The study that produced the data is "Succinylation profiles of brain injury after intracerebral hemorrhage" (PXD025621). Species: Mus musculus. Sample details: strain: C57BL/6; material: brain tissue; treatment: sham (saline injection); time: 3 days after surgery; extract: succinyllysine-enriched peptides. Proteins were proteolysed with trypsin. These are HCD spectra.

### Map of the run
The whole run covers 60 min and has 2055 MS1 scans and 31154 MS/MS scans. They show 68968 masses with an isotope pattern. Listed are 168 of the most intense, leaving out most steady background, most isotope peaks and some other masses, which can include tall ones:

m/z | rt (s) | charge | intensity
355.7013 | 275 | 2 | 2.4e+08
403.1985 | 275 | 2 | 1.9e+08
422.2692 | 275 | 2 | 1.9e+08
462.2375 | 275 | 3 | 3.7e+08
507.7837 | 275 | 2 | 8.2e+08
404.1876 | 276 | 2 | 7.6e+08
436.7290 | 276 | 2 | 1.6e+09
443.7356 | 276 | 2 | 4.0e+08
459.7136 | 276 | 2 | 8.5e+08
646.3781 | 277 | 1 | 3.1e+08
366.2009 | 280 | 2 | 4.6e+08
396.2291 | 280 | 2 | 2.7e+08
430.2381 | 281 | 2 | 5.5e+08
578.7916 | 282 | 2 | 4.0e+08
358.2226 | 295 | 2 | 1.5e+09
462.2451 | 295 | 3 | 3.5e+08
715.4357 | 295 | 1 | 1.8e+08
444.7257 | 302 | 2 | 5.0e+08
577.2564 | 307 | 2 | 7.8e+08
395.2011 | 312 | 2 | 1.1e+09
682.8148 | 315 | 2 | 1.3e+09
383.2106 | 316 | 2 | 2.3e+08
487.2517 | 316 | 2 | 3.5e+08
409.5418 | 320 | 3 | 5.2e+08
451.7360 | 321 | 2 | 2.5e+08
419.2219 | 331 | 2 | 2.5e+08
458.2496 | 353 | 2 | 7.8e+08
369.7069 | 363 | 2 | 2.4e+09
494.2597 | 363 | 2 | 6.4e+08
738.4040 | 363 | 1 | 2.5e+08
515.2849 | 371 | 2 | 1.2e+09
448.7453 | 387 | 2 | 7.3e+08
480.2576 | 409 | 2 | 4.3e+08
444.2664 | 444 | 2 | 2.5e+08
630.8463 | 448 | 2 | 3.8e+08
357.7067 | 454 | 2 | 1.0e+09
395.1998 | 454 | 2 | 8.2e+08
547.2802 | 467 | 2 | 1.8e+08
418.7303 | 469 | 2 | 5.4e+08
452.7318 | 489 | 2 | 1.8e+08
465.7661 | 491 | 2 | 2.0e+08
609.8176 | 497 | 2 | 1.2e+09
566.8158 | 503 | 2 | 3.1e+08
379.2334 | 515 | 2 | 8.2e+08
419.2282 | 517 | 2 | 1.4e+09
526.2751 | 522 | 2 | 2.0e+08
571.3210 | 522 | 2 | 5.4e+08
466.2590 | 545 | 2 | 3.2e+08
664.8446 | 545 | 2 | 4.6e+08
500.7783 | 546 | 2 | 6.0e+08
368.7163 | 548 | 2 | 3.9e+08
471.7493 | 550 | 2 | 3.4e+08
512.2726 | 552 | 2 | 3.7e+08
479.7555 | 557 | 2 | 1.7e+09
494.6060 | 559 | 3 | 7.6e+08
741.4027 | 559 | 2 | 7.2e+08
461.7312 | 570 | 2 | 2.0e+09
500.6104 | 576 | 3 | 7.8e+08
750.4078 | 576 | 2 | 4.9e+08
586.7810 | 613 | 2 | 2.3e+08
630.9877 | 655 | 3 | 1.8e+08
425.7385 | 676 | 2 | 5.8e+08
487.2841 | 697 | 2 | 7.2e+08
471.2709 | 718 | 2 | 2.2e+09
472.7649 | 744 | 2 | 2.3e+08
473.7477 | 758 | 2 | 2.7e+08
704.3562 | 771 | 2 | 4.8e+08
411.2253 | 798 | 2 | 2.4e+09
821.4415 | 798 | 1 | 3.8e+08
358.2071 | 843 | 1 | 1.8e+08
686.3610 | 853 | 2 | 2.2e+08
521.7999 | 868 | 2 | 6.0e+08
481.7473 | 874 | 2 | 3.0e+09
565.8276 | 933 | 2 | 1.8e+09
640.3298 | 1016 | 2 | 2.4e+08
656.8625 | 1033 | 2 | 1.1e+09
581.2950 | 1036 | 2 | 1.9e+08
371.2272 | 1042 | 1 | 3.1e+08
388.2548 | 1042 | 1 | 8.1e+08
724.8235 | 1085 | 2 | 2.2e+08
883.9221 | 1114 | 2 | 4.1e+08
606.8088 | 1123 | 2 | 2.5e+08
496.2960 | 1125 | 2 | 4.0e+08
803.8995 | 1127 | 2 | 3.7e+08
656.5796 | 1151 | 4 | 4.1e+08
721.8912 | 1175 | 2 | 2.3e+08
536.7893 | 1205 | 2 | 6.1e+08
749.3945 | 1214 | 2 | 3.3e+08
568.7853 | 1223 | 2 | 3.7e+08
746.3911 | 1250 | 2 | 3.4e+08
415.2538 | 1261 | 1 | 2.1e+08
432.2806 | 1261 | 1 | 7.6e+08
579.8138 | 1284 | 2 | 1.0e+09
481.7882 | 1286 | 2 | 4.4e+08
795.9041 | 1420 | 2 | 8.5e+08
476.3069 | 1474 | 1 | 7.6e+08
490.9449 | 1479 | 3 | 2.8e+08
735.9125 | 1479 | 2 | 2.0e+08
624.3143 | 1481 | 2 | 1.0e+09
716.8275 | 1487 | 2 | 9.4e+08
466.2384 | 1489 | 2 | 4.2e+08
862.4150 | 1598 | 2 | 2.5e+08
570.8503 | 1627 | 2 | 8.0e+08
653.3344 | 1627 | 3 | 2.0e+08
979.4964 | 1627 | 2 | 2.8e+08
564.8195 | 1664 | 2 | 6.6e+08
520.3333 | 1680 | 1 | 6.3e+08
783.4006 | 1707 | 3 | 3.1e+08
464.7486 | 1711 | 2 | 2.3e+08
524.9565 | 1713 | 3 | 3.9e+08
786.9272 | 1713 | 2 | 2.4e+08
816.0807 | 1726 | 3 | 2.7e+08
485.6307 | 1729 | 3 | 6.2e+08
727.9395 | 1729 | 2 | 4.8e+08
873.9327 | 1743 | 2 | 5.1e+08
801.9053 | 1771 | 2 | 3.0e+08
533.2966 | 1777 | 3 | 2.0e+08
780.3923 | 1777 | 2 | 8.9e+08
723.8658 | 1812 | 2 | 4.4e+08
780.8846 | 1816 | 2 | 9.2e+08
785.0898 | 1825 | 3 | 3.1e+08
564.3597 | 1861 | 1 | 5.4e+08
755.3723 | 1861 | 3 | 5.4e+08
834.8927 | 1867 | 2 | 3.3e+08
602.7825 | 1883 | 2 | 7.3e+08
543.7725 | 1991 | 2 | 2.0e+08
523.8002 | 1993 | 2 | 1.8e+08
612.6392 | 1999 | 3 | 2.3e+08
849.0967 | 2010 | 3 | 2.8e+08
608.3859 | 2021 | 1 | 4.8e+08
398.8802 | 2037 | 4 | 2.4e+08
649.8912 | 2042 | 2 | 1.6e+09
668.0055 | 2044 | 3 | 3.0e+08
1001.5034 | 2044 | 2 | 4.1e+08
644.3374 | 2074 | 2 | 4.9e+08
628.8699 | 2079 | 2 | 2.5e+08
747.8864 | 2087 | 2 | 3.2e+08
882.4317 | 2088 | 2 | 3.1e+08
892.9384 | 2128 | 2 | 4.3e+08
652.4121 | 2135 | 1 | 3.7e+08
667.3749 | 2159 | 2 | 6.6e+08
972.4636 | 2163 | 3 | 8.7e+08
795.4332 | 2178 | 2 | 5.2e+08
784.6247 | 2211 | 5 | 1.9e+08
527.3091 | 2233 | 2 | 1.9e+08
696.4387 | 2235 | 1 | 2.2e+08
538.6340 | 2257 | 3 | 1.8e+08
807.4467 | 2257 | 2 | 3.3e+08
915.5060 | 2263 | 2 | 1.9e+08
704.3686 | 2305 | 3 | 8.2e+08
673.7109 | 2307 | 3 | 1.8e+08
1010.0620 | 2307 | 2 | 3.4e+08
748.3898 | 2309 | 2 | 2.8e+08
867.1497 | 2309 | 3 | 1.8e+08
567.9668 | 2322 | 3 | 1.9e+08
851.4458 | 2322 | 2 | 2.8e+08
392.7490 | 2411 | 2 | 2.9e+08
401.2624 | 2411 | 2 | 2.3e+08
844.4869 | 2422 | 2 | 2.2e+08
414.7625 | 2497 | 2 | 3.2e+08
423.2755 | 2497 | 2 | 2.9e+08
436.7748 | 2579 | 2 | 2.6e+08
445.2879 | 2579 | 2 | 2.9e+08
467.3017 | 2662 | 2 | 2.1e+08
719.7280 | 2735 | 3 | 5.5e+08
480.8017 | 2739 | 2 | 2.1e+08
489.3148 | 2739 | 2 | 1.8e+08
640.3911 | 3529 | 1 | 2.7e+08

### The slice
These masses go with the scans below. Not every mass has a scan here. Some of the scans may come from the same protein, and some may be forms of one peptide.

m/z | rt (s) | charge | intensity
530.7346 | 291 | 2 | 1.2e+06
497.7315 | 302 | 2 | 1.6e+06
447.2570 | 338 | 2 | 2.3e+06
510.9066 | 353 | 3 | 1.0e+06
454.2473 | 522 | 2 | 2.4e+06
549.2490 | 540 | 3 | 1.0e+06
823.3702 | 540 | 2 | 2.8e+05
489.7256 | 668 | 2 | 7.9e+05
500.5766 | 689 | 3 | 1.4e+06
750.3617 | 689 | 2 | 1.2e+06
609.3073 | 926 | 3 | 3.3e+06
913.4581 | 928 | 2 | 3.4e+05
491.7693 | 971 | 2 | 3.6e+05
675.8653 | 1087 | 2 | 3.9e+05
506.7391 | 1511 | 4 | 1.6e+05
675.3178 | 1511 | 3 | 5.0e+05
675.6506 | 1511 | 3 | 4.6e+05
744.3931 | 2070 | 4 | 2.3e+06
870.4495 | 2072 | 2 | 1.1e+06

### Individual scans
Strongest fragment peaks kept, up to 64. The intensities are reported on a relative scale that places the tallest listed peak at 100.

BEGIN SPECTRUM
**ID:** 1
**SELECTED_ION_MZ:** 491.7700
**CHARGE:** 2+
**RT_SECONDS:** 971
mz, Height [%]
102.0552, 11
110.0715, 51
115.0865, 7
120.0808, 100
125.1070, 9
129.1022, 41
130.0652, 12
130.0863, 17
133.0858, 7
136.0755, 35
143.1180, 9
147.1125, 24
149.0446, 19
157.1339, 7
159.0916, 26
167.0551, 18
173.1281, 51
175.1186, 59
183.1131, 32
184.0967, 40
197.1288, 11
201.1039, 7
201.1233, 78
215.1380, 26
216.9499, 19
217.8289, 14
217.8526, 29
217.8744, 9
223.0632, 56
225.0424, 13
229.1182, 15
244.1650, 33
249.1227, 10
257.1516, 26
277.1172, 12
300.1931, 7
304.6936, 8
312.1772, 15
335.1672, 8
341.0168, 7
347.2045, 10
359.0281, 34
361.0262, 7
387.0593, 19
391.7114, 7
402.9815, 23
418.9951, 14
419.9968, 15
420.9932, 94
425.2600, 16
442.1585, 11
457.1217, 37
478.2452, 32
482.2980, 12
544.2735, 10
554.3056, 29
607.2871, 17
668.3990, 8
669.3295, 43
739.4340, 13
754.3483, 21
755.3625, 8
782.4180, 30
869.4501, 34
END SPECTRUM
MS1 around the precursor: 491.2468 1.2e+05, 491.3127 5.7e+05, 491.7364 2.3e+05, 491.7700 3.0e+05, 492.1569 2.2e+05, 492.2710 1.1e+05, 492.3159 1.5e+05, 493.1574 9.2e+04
Possible sequences:
1) LSLDELHR (confidence 0.99)
From: Sodium/potassium-transporting ATPase subunit alpha-1 (Atp1a1, Q8VDN2)
Peak identities:
  102.06 imm(E)
  110.07 imm(H)
  173.13 a2
  175.12 y1
  183.11 b2-H2O
  201.12 b2
  312.18 y2
  335.17 y5++
  391.71 y6++
  425.26 y3
  554.31 y4
  669.33 y5
  782.42 y6
  869.45 y7

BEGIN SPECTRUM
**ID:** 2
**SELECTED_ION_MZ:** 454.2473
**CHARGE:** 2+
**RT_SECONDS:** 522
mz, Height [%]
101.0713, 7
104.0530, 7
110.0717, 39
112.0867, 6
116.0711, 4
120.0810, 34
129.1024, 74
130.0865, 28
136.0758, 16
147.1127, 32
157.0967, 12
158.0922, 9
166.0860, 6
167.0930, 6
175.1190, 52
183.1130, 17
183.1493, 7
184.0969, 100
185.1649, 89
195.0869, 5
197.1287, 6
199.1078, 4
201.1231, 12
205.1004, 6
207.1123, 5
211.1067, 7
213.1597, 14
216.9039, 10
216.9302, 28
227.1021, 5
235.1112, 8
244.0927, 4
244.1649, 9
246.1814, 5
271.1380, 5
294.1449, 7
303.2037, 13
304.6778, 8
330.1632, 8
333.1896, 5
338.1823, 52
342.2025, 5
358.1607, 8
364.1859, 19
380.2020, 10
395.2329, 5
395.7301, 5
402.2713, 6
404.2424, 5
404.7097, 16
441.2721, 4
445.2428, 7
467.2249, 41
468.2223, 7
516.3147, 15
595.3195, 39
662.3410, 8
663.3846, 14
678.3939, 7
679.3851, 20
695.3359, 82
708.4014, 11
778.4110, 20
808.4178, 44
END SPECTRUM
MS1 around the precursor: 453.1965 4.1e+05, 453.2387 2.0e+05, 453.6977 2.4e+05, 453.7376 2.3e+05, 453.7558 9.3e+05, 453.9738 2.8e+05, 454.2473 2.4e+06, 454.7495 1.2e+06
Possible sequences:
1) K[Succinyl]YNVGVK (confidence 0.99)
From: Isocitrate dehydrogenase [NADP] cytoplasmic (Idh1, O88844)
Peak identities:
  129.10 y1-H2O
  130.09 y1-NH3
  136.08 imm(Y)
  147.11 y1
  201.12 a1
  246.18 y2
  294.14 b4-H2O++
  303.20 y3
  364.19 a2
  402.27 y4
  445.24 prec-H2O++
  516.31 y5

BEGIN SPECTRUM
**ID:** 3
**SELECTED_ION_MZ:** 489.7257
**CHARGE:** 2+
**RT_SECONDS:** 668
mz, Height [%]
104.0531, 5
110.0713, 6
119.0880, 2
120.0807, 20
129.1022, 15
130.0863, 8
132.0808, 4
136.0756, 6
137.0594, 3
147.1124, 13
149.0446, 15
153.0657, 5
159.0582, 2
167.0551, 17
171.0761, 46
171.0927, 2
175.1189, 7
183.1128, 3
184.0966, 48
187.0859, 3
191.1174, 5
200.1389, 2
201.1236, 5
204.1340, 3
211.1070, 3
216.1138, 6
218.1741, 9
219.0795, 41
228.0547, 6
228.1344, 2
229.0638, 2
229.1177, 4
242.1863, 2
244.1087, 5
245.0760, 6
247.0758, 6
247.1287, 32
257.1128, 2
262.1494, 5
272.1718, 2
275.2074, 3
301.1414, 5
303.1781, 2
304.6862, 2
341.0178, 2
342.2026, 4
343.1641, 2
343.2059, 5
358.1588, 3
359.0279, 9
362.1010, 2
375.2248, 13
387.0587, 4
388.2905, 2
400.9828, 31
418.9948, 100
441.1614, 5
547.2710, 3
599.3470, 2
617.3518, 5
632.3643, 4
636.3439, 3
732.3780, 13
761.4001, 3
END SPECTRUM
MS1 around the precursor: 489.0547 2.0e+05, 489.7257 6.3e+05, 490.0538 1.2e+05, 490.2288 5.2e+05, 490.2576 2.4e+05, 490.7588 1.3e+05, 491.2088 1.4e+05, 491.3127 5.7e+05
Possible sequences:
1) DMDELK[Succinyl]K (confidence 0.95)
From: Sodium/potassium-transporting ATPase subunit alpha-1 (Atp1a1, Q8VDN2)
Peak identities:
  104.05 imm(M)
  129.10 y1-H2O
  130.09 y1-NH3
  147.11 y1
  219.08 a2
  229.06 b2-H2O
  247.08 b2
  362.10 b3
  375.22 y2
  599.35 y4-H2O
  617.35 y4
  732.38 y5

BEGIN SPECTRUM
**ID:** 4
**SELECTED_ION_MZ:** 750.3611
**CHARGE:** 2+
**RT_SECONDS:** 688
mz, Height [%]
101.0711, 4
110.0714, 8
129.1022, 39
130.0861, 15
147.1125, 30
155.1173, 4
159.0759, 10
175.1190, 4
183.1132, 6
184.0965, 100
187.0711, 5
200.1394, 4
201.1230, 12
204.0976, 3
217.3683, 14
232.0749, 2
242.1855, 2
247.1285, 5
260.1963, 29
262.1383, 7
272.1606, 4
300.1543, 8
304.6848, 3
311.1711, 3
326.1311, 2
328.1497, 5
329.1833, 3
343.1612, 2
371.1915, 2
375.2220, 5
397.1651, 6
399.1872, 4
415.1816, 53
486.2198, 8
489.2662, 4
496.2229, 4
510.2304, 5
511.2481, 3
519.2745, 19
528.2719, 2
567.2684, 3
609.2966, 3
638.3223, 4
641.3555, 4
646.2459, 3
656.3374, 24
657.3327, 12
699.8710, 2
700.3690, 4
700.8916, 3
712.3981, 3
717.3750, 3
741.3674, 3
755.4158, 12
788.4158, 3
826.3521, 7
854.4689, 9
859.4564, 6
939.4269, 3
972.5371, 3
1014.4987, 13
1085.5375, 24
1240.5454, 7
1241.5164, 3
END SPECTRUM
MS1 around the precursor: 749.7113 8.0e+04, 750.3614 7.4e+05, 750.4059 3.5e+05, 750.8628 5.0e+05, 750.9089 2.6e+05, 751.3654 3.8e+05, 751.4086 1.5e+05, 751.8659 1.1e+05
Possible sequences:
1) DAK[Succinyl]AC[Carbamidomethyl]VVHGSDLK (confidence 0.99)
From: Sodium/potassium-transporting ATPase subunit alpha-1 (Atp1a1, Q8VDN2)
Peak identities:
  110.07 imm(H)
  129.10 y1-H2O
  130.09 y1-NH3
  147.11 y1
  159.08 a2
  187.07 b2
  232.07 int AC[Carbamidomethyl]
  242.19 y2-H2O
  260.20 y2
  272.16 int AK[Succinyl]-CO
  300.15 int AK[Succinyl]
  371.19 int AK[Succinyl]A
  375.22 y3
  397.17 b3-H2O
  415.18 b3
  486.22 b4
  519.27 y5
  638.32 y6-H2O
  646.25 b5
  656.34 y6
  657.33 y11++
  741.37 prec-H2O++
  755.42 y7
  854.47 y8
  1014.50 y9
  1085.54 y10
  1240.55 b11

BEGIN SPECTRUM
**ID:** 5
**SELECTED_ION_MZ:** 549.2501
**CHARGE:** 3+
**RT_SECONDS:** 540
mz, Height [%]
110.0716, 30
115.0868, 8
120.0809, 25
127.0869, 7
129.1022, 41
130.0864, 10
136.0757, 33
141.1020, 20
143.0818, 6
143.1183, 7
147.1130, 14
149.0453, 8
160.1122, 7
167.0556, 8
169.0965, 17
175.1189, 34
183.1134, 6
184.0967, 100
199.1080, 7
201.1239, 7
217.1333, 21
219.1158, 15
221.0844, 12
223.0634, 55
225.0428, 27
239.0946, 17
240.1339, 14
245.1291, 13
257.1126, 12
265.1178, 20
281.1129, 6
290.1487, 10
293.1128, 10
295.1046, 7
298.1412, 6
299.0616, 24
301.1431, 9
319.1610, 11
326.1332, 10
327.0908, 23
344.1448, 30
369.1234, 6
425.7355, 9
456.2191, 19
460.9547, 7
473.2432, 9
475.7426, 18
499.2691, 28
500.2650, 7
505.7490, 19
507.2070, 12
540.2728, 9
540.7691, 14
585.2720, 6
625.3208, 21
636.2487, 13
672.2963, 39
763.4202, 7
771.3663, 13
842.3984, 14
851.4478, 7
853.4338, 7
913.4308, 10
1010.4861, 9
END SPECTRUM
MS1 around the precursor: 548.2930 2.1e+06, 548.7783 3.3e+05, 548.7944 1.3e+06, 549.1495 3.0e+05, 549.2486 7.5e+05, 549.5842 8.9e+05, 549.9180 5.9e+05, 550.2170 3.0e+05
Possible sequences:
1) DK[Succinyl]YEPAAVSEHGDK (confidence 0.99)
From: Sodium/potassium-transporting ATPase subunit alpha-1 (Atp1a1, Q8VDN2)
Peak identities:
  110.07 imm(H)
  129.10 y1-H2O
  130.09 y1-NH3
  136.08 imm(Y)
  147.11 y1
  240.13 int PAA
  298.14 int EPA
  319.16 y3
  326.13 b2-H2O
  344.14 b2
  456.22 y4
  505.75 y10++
  507.21 b3
  585.27 y5
  636.25 b4
  672.30 y6
  771.37 y7
  842.40 y8
  913.43 y9
  1010.49 y10

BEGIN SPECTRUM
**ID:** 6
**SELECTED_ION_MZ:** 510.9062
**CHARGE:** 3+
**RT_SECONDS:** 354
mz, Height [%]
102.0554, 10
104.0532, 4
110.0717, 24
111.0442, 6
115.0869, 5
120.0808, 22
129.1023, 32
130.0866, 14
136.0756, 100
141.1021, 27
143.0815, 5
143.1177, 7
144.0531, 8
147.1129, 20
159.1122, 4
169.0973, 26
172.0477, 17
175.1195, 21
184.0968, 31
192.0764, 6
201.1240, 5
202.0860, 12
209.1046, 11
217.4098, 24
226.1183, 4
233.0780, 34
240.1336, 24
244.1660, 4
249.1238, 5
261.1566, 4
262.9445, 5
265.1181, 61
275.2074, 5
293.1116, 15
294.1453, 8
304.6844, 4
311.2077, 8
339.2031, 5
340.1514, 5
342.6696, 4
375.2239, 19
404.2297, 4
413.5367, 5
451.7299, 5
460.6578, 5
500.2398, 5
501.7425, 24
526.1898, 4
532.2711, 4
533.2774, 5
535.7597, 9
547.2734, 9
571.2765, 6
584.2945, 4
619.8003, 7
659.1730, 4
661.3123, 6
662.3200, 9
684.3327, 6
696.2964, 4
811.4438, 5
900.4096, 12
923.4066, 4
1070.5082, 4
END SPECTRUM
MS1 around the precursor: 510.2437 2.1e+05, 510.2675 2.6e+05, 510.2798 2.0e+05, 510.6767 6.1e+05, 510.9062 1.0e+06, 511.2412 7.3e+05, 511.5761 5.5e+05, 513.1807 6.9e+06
Possible sequences:
1) YEPAAVSEHGDK[Succinyl]K (confidence 0.99)
From: Sodium/potassium-transporting ATPase subunit alpha-1 (Atp1a1, Q8VDN2)
Peak identities:
  102.06 imm(E)
  110.07 imm(H)
  129.10 y1-H2O
  130.09 y1-NH3
  136.08 imm(Y)
  147.11 y1
  240.13 int PAA
  265.12 a2
  293.11 b2
  339.20 int PAAV
  342.67 y5++
  375.22 y2
  413.54 y11+++
  500.24 y8++
  535.76 y9++
  547.27 y4
  571.28 y10++
  619.80 y11++
  684.33 y5
  900.41 y7
  1070.51 y9

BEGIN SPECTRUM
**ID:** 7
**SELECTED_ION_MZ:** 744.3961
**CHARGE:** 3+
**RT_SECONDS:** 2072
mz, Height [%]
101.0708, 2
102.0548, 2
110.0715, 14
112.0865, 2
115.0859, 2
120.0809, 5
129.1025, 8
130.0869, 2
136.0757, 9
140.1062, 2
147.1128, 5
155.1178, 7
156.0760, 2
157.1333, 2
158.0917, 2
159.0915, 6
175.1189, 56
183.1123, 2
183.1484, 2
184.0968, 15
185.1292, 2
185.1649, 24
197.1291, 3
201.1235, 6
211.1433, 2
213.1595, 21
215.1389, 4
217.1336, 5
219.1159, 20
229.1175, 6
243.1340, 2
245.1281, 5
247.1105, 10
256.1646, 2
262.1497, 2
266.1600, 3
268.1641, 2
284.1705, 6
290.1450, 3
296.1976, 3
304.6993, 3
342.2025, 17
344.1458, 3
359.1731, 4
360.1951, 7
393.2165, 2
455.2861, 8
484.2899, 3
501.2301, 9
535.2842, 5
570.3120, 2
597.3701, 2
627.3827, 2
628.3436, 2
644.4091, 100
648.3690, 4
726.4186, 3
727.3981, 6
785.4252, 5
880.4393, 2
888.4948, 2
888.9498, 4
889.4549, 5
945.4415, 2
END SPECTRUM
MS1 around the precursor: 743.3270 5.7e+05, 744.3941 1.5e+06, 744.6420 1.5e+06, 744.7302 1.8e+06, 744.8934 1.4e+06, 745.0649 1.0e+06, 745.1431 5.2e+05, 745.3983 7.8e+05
Possible sequences:
1) IVEIPFNSTNK[Succinyl]YQLSIHK (confidence 0.90)
From: Sodium/potassium-transporting ATPase subunit alpha-1 (Atp1a1, Q8VDN2)
Peak identities:
  101.07 imm(Q)
  102.05 imm(E)
  110.07 imm(H)
  120.08 imm(F)
  129.10 y1-H2O
  130.09 y1-NH3
  136.08 imm(Y)
  147.11 y1
  185.16 a2
  213.16 b2
  266.16 y2-H2O
  284.17 y2
  342.20 b3
  359.17 int PFN
  455.29 b4
  484.29 y4
  597.37 y5
  880.44 y14-NH3++
  888.49 y7
  888.95 y14++
  889.45 y14++ isotope

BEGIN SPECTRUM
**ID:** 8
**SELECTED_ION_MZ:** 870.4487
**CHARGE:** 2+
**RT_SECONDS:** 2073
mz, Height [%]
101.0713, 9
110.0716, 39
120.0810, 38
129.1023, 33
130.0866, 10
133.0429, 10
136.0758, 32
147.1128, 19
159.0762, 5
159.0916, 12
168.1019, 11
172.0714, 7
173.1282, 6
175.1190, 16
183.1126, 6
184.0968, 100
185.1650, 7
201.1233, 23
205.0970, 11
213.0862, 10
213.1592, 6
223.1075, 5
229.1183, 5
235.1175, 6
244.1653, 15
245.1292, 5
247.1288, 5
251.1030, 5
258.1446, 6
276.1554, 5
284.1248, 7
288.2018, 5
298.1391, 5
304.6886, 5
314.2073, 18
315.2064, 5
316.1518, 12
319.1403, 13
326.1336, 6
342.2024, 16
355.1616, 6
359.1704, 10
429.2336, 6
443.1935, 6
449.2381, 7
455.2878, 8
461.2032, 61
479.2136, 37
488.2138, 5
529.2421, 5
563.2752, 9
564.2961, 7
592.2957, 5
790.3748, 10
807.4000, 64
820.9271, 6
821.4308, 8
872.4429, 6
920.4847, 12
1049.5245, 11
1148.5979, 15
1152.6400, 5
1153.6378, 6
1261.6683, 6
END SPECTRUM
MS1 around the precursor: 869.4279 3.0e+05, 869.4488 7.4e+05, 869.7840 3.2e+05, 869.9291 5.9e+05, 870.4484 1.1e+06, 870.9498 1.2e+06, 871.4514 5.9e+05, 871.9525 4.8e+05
Possible sequences:
1) YSK[Succinyl]IVEIPFNSTNK (confidence 0.99)
From: Sodium/potassium-transporting ATPase subunit alpha-1 (Atp1a1, Q8VDN2)
Peak identities:
  120.08 imm(F)
  129.10 y1-H2O
  130.09 y1-NH3
  136.08 imm(Y)
  147.11 y1
  223.11 a2
  251.10 b2
  342.20 int IVE
  359.17 int PFN
  429.23 int SK[Succinyl]I
  449.24 y4
  455.29 int IVEI
  461.20 b3-H2O
  479.21 b3
  563.28 y5
  592.30 b4
  790.37 y7-NH3
  807.40 y7
  920.48 y8
  1049.52 y9
  1148.60 y10
  1261.67 y11

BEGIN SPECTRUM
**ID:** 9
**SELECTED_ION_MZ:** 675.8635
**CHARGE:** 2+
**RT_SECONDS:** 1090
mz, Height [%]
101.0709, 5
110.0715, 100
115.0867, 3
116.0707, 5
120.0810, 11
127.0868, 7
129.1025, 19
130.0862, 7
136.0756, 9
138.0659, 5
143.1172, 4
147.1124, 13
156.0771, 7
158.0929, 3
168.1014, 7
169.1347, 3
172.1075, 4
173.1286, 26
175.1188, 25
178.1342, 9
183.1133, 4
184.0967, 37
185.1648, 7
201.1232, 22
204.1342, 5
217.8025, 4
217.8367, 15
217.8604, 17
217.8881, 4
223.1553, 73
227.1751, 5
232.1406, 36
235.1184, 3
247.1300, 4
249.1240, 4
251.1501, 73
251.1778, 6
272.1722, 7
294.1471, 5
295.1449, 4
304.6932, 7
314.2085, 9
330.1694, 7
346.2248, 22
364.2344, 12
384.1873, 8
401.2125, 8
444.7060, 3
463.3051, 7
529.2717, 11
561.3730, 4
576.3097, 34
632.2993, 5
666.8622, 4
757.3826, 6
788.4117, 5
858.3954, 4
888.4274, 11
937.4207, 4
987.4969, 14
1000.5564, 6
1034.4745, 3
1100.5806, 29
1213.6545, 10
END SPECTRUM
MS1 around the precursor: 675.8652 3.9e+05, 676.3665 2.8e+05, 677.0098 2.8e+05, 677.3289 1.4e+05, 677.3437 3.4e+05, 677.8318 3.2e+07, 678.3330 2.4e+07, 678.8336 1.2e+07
Possible sequences:
1) HLLVMK[Succinyl]GAPER (confidence 0.99)
From: Sodium/potassium-transporting ATPase subunit alpha-1 (Atp1a1, Q8VDN2) (or a close relative)
Peak identities:
  110.07 imm(H)
  158.09 y1-NH3
  175.12 y1
  223.16 a2
  227.18 int LL
  251.15 b2
  346.22 b3-H2O
  364.23 b3
  384.19 y3-NH3
  401.21 y3
  463.31 b4
  529.27 y5
  666.86 prec-H2O++
  757.38 y6
  888.43 y7
  987.50 y8
  1100.58 y9
  1213.65 y10

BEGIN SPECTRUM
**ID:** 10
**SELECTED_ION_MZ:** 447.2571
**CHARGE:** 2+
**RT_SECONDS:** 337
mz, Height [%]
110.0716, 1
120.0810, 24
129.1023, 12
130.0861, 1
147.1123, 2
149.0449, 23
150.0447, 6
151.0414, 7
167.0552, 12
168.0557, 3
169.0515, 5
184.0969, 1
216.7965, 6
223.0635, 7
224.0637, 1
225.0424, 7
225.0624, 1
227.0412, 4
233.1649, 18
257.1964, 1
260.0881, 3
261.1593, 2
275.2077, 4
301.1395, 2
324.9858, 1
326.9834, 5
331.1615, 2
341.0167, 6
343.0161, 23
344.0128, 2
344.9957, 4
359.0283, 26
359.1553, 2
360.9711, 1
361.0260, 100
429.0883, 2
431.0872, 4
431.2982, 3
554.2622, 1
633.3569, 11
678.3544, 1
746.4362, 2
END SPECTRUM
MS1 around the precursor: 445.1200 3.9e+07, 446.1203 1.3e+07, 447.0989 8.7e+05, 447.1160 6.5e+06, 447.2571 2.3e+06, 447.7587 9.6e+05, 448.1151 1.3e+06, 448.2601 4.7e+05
Possible sequences:
1) FIVSVSNK (confidence 0.95)
From: Follistatin-related protein 4 (Fstl4, Q5STE3)
Peak identities:
  120.08 imm(F)
  129.10 y1-H2O
  130.09 y1-NH3
  147.11 y1
  233.16 a2
  261.16 b2
  331.16 y3-NH3
  633.36 b6
  746.44 y7

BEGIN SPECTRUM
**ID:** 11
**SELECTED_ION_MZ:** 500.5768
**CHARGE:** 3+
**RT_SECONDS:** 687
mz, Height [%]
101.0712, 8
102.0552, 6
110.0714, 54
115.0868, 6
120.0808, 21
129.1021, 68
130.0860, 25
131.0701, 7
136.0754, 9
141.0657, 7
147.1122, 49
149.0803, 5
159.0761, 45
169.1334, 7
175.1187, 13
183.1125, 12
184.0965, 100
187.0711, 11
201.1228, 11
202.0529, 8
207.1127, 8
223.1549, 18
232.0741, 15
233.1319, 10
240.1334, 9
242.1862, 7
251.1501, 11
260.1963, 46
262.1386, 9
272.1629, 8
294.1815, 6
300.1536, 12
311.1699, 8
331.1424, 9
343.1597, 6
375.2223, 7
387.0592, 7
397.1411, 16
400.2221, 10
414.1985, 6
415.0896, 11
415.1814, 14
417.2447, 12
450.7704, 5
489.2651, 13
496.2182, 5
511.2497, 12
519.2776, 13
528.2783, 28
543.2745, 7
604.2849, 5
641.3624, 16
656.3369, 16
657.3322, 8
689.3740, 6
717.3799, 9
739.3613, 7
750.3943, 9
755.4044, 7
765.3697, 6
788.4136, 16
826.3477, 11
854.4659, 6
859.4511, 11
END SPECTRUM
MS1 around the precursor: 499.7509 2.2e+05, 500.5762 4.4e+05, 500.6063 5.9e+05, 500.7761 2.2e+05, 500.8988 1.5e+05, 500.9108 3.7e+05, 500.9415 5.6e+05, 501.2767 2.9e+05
Same neutral mass as scan 4, in a different charge state and at about the same time. Shared peaks include that scan's y1, y2, y3, y5, y6, y7, y8 and y11++.
Possible sequences:
1) DAK[Succinyl]AC[Carbamidomethyl]VVHGSDLK (confidence 0.99)
From: Sodium/potassium-transporting ATPase subunit alpha-1 (Atp1a1, Q8VDN2)
Peak identities:
  110.07 imm(H)
  129.10 y1-H2O
  130.09 y1-NH3
  147.11 y1
  159.08 a2
  187.07 b2
  242.19 y2-H2O
  260.20 y2
  331.14 int AC[Carbamidomethyl]V
  375.22 y3
  415.18 b3
  519.28 y5
  543.27 y10++
  656.34 y6
  657.33 y11++
  755.40 y7
  854.47 y8

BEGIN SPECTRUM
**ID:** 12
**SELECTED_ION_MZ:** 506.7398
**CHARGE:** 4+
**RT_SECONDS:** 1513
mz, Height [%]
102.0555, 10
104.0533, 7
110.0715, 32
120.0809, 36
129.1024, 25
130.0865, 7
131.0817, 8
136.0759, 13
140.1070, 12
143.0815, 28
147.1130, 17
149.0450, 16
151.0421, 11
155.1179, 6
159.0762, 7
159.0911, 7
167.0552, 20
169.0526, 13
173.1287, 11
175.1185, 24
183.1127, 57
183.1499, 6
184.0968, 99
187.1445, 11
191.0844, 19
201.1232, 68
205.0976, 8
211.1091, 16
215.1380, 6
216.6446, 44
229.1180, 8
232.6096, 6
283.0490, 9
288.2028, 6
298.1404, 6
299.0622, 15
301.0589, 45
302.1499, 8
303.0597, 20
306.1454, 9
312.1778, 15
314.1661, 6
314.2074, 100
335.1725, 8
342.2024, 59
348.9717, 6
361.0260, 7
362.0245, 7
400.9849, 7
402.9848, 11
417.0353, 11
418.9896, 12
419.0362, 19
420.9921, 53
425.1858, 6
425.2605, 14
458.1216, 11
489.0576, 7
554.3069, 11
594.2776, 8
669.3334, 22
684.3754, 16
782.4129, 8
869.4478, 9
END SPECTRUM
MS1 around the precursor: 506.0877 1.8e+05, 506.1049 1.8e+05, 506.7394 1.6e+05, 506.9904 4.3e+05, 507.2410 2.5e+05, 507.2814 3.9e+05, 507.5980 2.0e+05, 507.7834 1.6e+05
Against scan 1, this peptide measures about 1041.40 Da heavier. Recurring here: scan 1's y1, y2, y3, y4, y5, y5++, y6 and y7.
Possible sequences:
1) EVSMDDHK[Succinyl]LSLDELHR (confidence 0.99)
From: Sodium/potassium-transporting ATPase subunit alpha-1 (Atp1a1, Q8VDN2)
Peak identities:
  102.06 a1
  104.05 imm(M)
  110.07 imm(H)
  175.12 y1
  201.12 a2
  211.11 b2-H2O
  229.12 b2
  298.14 b3-H2O
  312.18 y2
  314.21 int LSL
  335.17 y5++
  425.26 y3
  554.31 y4
  669.33 y5
  782.41 y6
  869.45 y7

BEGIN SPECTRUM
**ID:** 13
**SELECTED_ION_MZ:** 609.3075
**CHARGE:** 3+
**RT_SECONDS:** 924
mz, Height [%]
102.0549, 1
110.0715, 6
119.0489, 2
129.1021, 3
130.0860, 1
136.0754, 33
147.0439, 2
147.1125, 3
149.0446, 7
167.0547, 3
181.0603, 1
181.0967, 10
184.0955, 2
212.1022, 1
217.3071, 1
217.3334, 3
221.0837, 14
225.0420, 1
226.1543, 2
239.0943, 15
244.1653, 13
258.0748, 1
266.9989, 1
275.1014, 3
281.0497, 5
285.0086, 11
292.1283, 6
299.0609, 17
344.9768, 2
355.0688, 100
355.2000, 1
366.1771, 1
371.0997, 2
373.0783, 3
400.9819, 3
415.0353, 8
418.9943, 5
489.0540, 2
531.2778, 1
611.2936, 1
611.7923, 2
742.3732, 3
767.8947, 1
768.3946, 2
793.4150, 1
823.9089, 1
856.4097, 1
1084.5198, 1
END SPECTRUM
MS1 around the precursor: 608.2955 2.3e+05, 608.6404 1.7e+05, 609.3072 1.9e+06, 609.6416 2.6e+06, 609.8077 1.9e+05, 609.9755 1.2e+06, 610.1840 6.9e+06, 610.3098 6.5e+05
Possible sequences:
1) YQLSIHK[Succinyl]NPNASEPK (confidence 0.99)
From: Sodium/potassium-transporting ATPase subunit alpha-1 (Atp1a1, Q8VDN2)
Peak identities:
  102.05 imm(E)
  110.07 imm(H)
  129.10 y1-H2O
  130.09 y1-NH3
  136.08 imm(Y)
  147.11 y1
  226.15 y2-H2O
  244.17 y2
  275.10 b2-NH3
  292.13 b2
  355.20 y3-H2O
  531.28 y5
  611.29 y10++
  611.79 y10++ isotope
  742.37 y7
  767.89 y13++
  768.39 y13++ isotope
  856.41 y8
  1084.52 y9

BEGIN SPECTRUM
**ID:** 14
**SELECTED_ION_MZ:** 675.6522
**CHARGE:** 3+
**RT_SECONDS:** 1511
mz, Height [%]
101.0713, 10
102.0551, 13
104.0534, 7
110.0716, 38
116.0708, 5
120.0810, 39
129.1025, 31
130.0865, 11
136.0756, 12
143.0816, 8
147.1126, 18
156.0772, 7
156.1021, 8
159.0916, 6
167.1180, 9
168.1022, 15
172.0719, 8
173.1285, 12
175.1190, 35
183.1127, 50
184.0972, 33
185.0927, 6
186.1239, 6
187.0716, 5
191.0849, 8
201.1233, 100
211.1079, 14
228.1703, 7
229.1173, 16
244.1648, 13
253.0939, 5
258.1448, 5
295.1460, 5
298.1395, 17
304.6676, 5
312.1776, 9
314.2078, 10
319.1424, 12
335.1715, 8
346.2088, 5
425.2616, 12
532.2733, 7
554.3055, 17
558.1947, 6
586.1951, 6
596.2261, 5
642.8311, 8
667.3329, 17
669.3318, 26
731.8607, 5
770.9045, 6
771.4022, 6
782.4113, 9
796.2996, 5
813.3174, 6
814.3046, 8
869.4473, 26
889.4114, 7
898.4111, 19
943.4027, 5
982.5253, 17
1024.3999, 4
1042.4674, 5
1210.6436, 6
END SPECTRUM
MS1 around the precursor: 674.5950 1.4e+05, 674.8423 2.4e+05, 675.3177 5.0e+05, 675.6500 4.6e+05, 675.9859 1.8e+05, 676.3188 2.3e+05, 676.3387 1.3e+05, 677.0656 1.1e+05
Possible sequences:
1) EVSMDDHK[Succinyl]LSLDELHR isolated at M+1 (confidence 0.90)
From: Sodium/potassium-transporting ATPase subunit alpha-1 (Atp1a1, Q8VDN2)
Peak identities:
  102.06 a1
  104.05 imm(M)
  110.07 imm(H)
  175.12 y1
  201.12 a2
  211.11 b2-H2O
  229.12 b2
  253.09 int DH
  298.14 b3-H2O
  312.18 y2
  314.21 int LSL
  335.17 y5++
  425.26 y3
  554.31 y4
  669.33 y5
  731.86 y11++
  782.41 y6
  796.30 b7-H2O
  814.30 b7
  869.45 y7
  889.41 y14-H2O++
  898.41 y14++
  982.53 y8
  1024.40 b8-H2O
  1210.64 y9

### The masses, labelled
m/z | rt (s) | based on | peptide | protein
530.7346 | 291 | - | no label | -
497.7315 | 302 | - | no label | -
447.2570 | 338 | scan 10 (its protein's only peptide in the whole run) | FIVSVSNK | Fstl4 (rests on one peptide)
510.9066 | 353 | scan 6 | YEPAAVSEHGDK[Succinyl]K | Atp1a1
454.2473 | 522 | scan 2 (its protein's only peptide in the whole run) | K[Succinyl]YNVGVK | Idh1 (rests on one peptide)
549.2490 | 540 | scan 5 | DK[Succinyl]YEPAAVSEHGDK | Atp1a1
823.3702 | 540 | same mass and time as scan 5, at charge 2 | DK[Succinyl]YEPAAVSEHGDK | Atp1a1
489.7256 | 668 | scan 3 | DMDELK[Succinyl]K | Atp1a1
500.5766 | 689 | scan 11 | DAK[Succinyl]AC[Carbamidomethyl]VVHGSDLK | Atp1a1
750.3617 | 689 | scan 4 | DAK[Succinyl]AC[Carbamidomethyl]VVHGSDLK | Atp1a1
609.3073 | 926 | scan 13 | YQLSIHK[Succinyl]NPNASEPK | Atp1a1
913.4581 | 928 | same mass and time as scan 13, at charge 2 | YQLSIHK[Succinyl]NPNASEPK | Atp1a1
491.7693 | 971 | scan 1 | LSLDELHR | Atp1a1
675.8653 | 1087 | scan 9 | HLLVMK[Succinyl]GAPER | Atp1a1 (or a close relative)
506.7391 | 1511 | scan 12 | EVSMDDHK[Succinyl]LSLDELHR | Atp1a1
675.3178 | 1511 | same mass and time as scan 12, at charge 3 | EVSMDDHK[Succinyl]LSLDELHR | Atp1a1
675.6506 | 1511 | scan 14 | EVSMDDHK[Succinyl]LSLDELHR isolated at M+1 | Atp1a1
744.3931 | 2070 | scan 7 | IVEIPFNSTNK[Succinyl]YQLSIHK | Atp1a1
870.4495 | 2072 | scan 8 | YSK[Succinyl]IVEIPFNSTNK | Atp1a1

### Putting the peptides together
- Scans 1, 3, 4, 5, 6, 7, 8, 9, 11, 12, 13 and 14: 10 peptides of Sodium/potassium-transporting ATPase subunit alpha-1 (Atp1a1, Q8VDN2). These scans cover residues 8-22, 31-53, 474-513 and 659-671 of its 1023 residues. 1 of the peptides could also come from a close relative.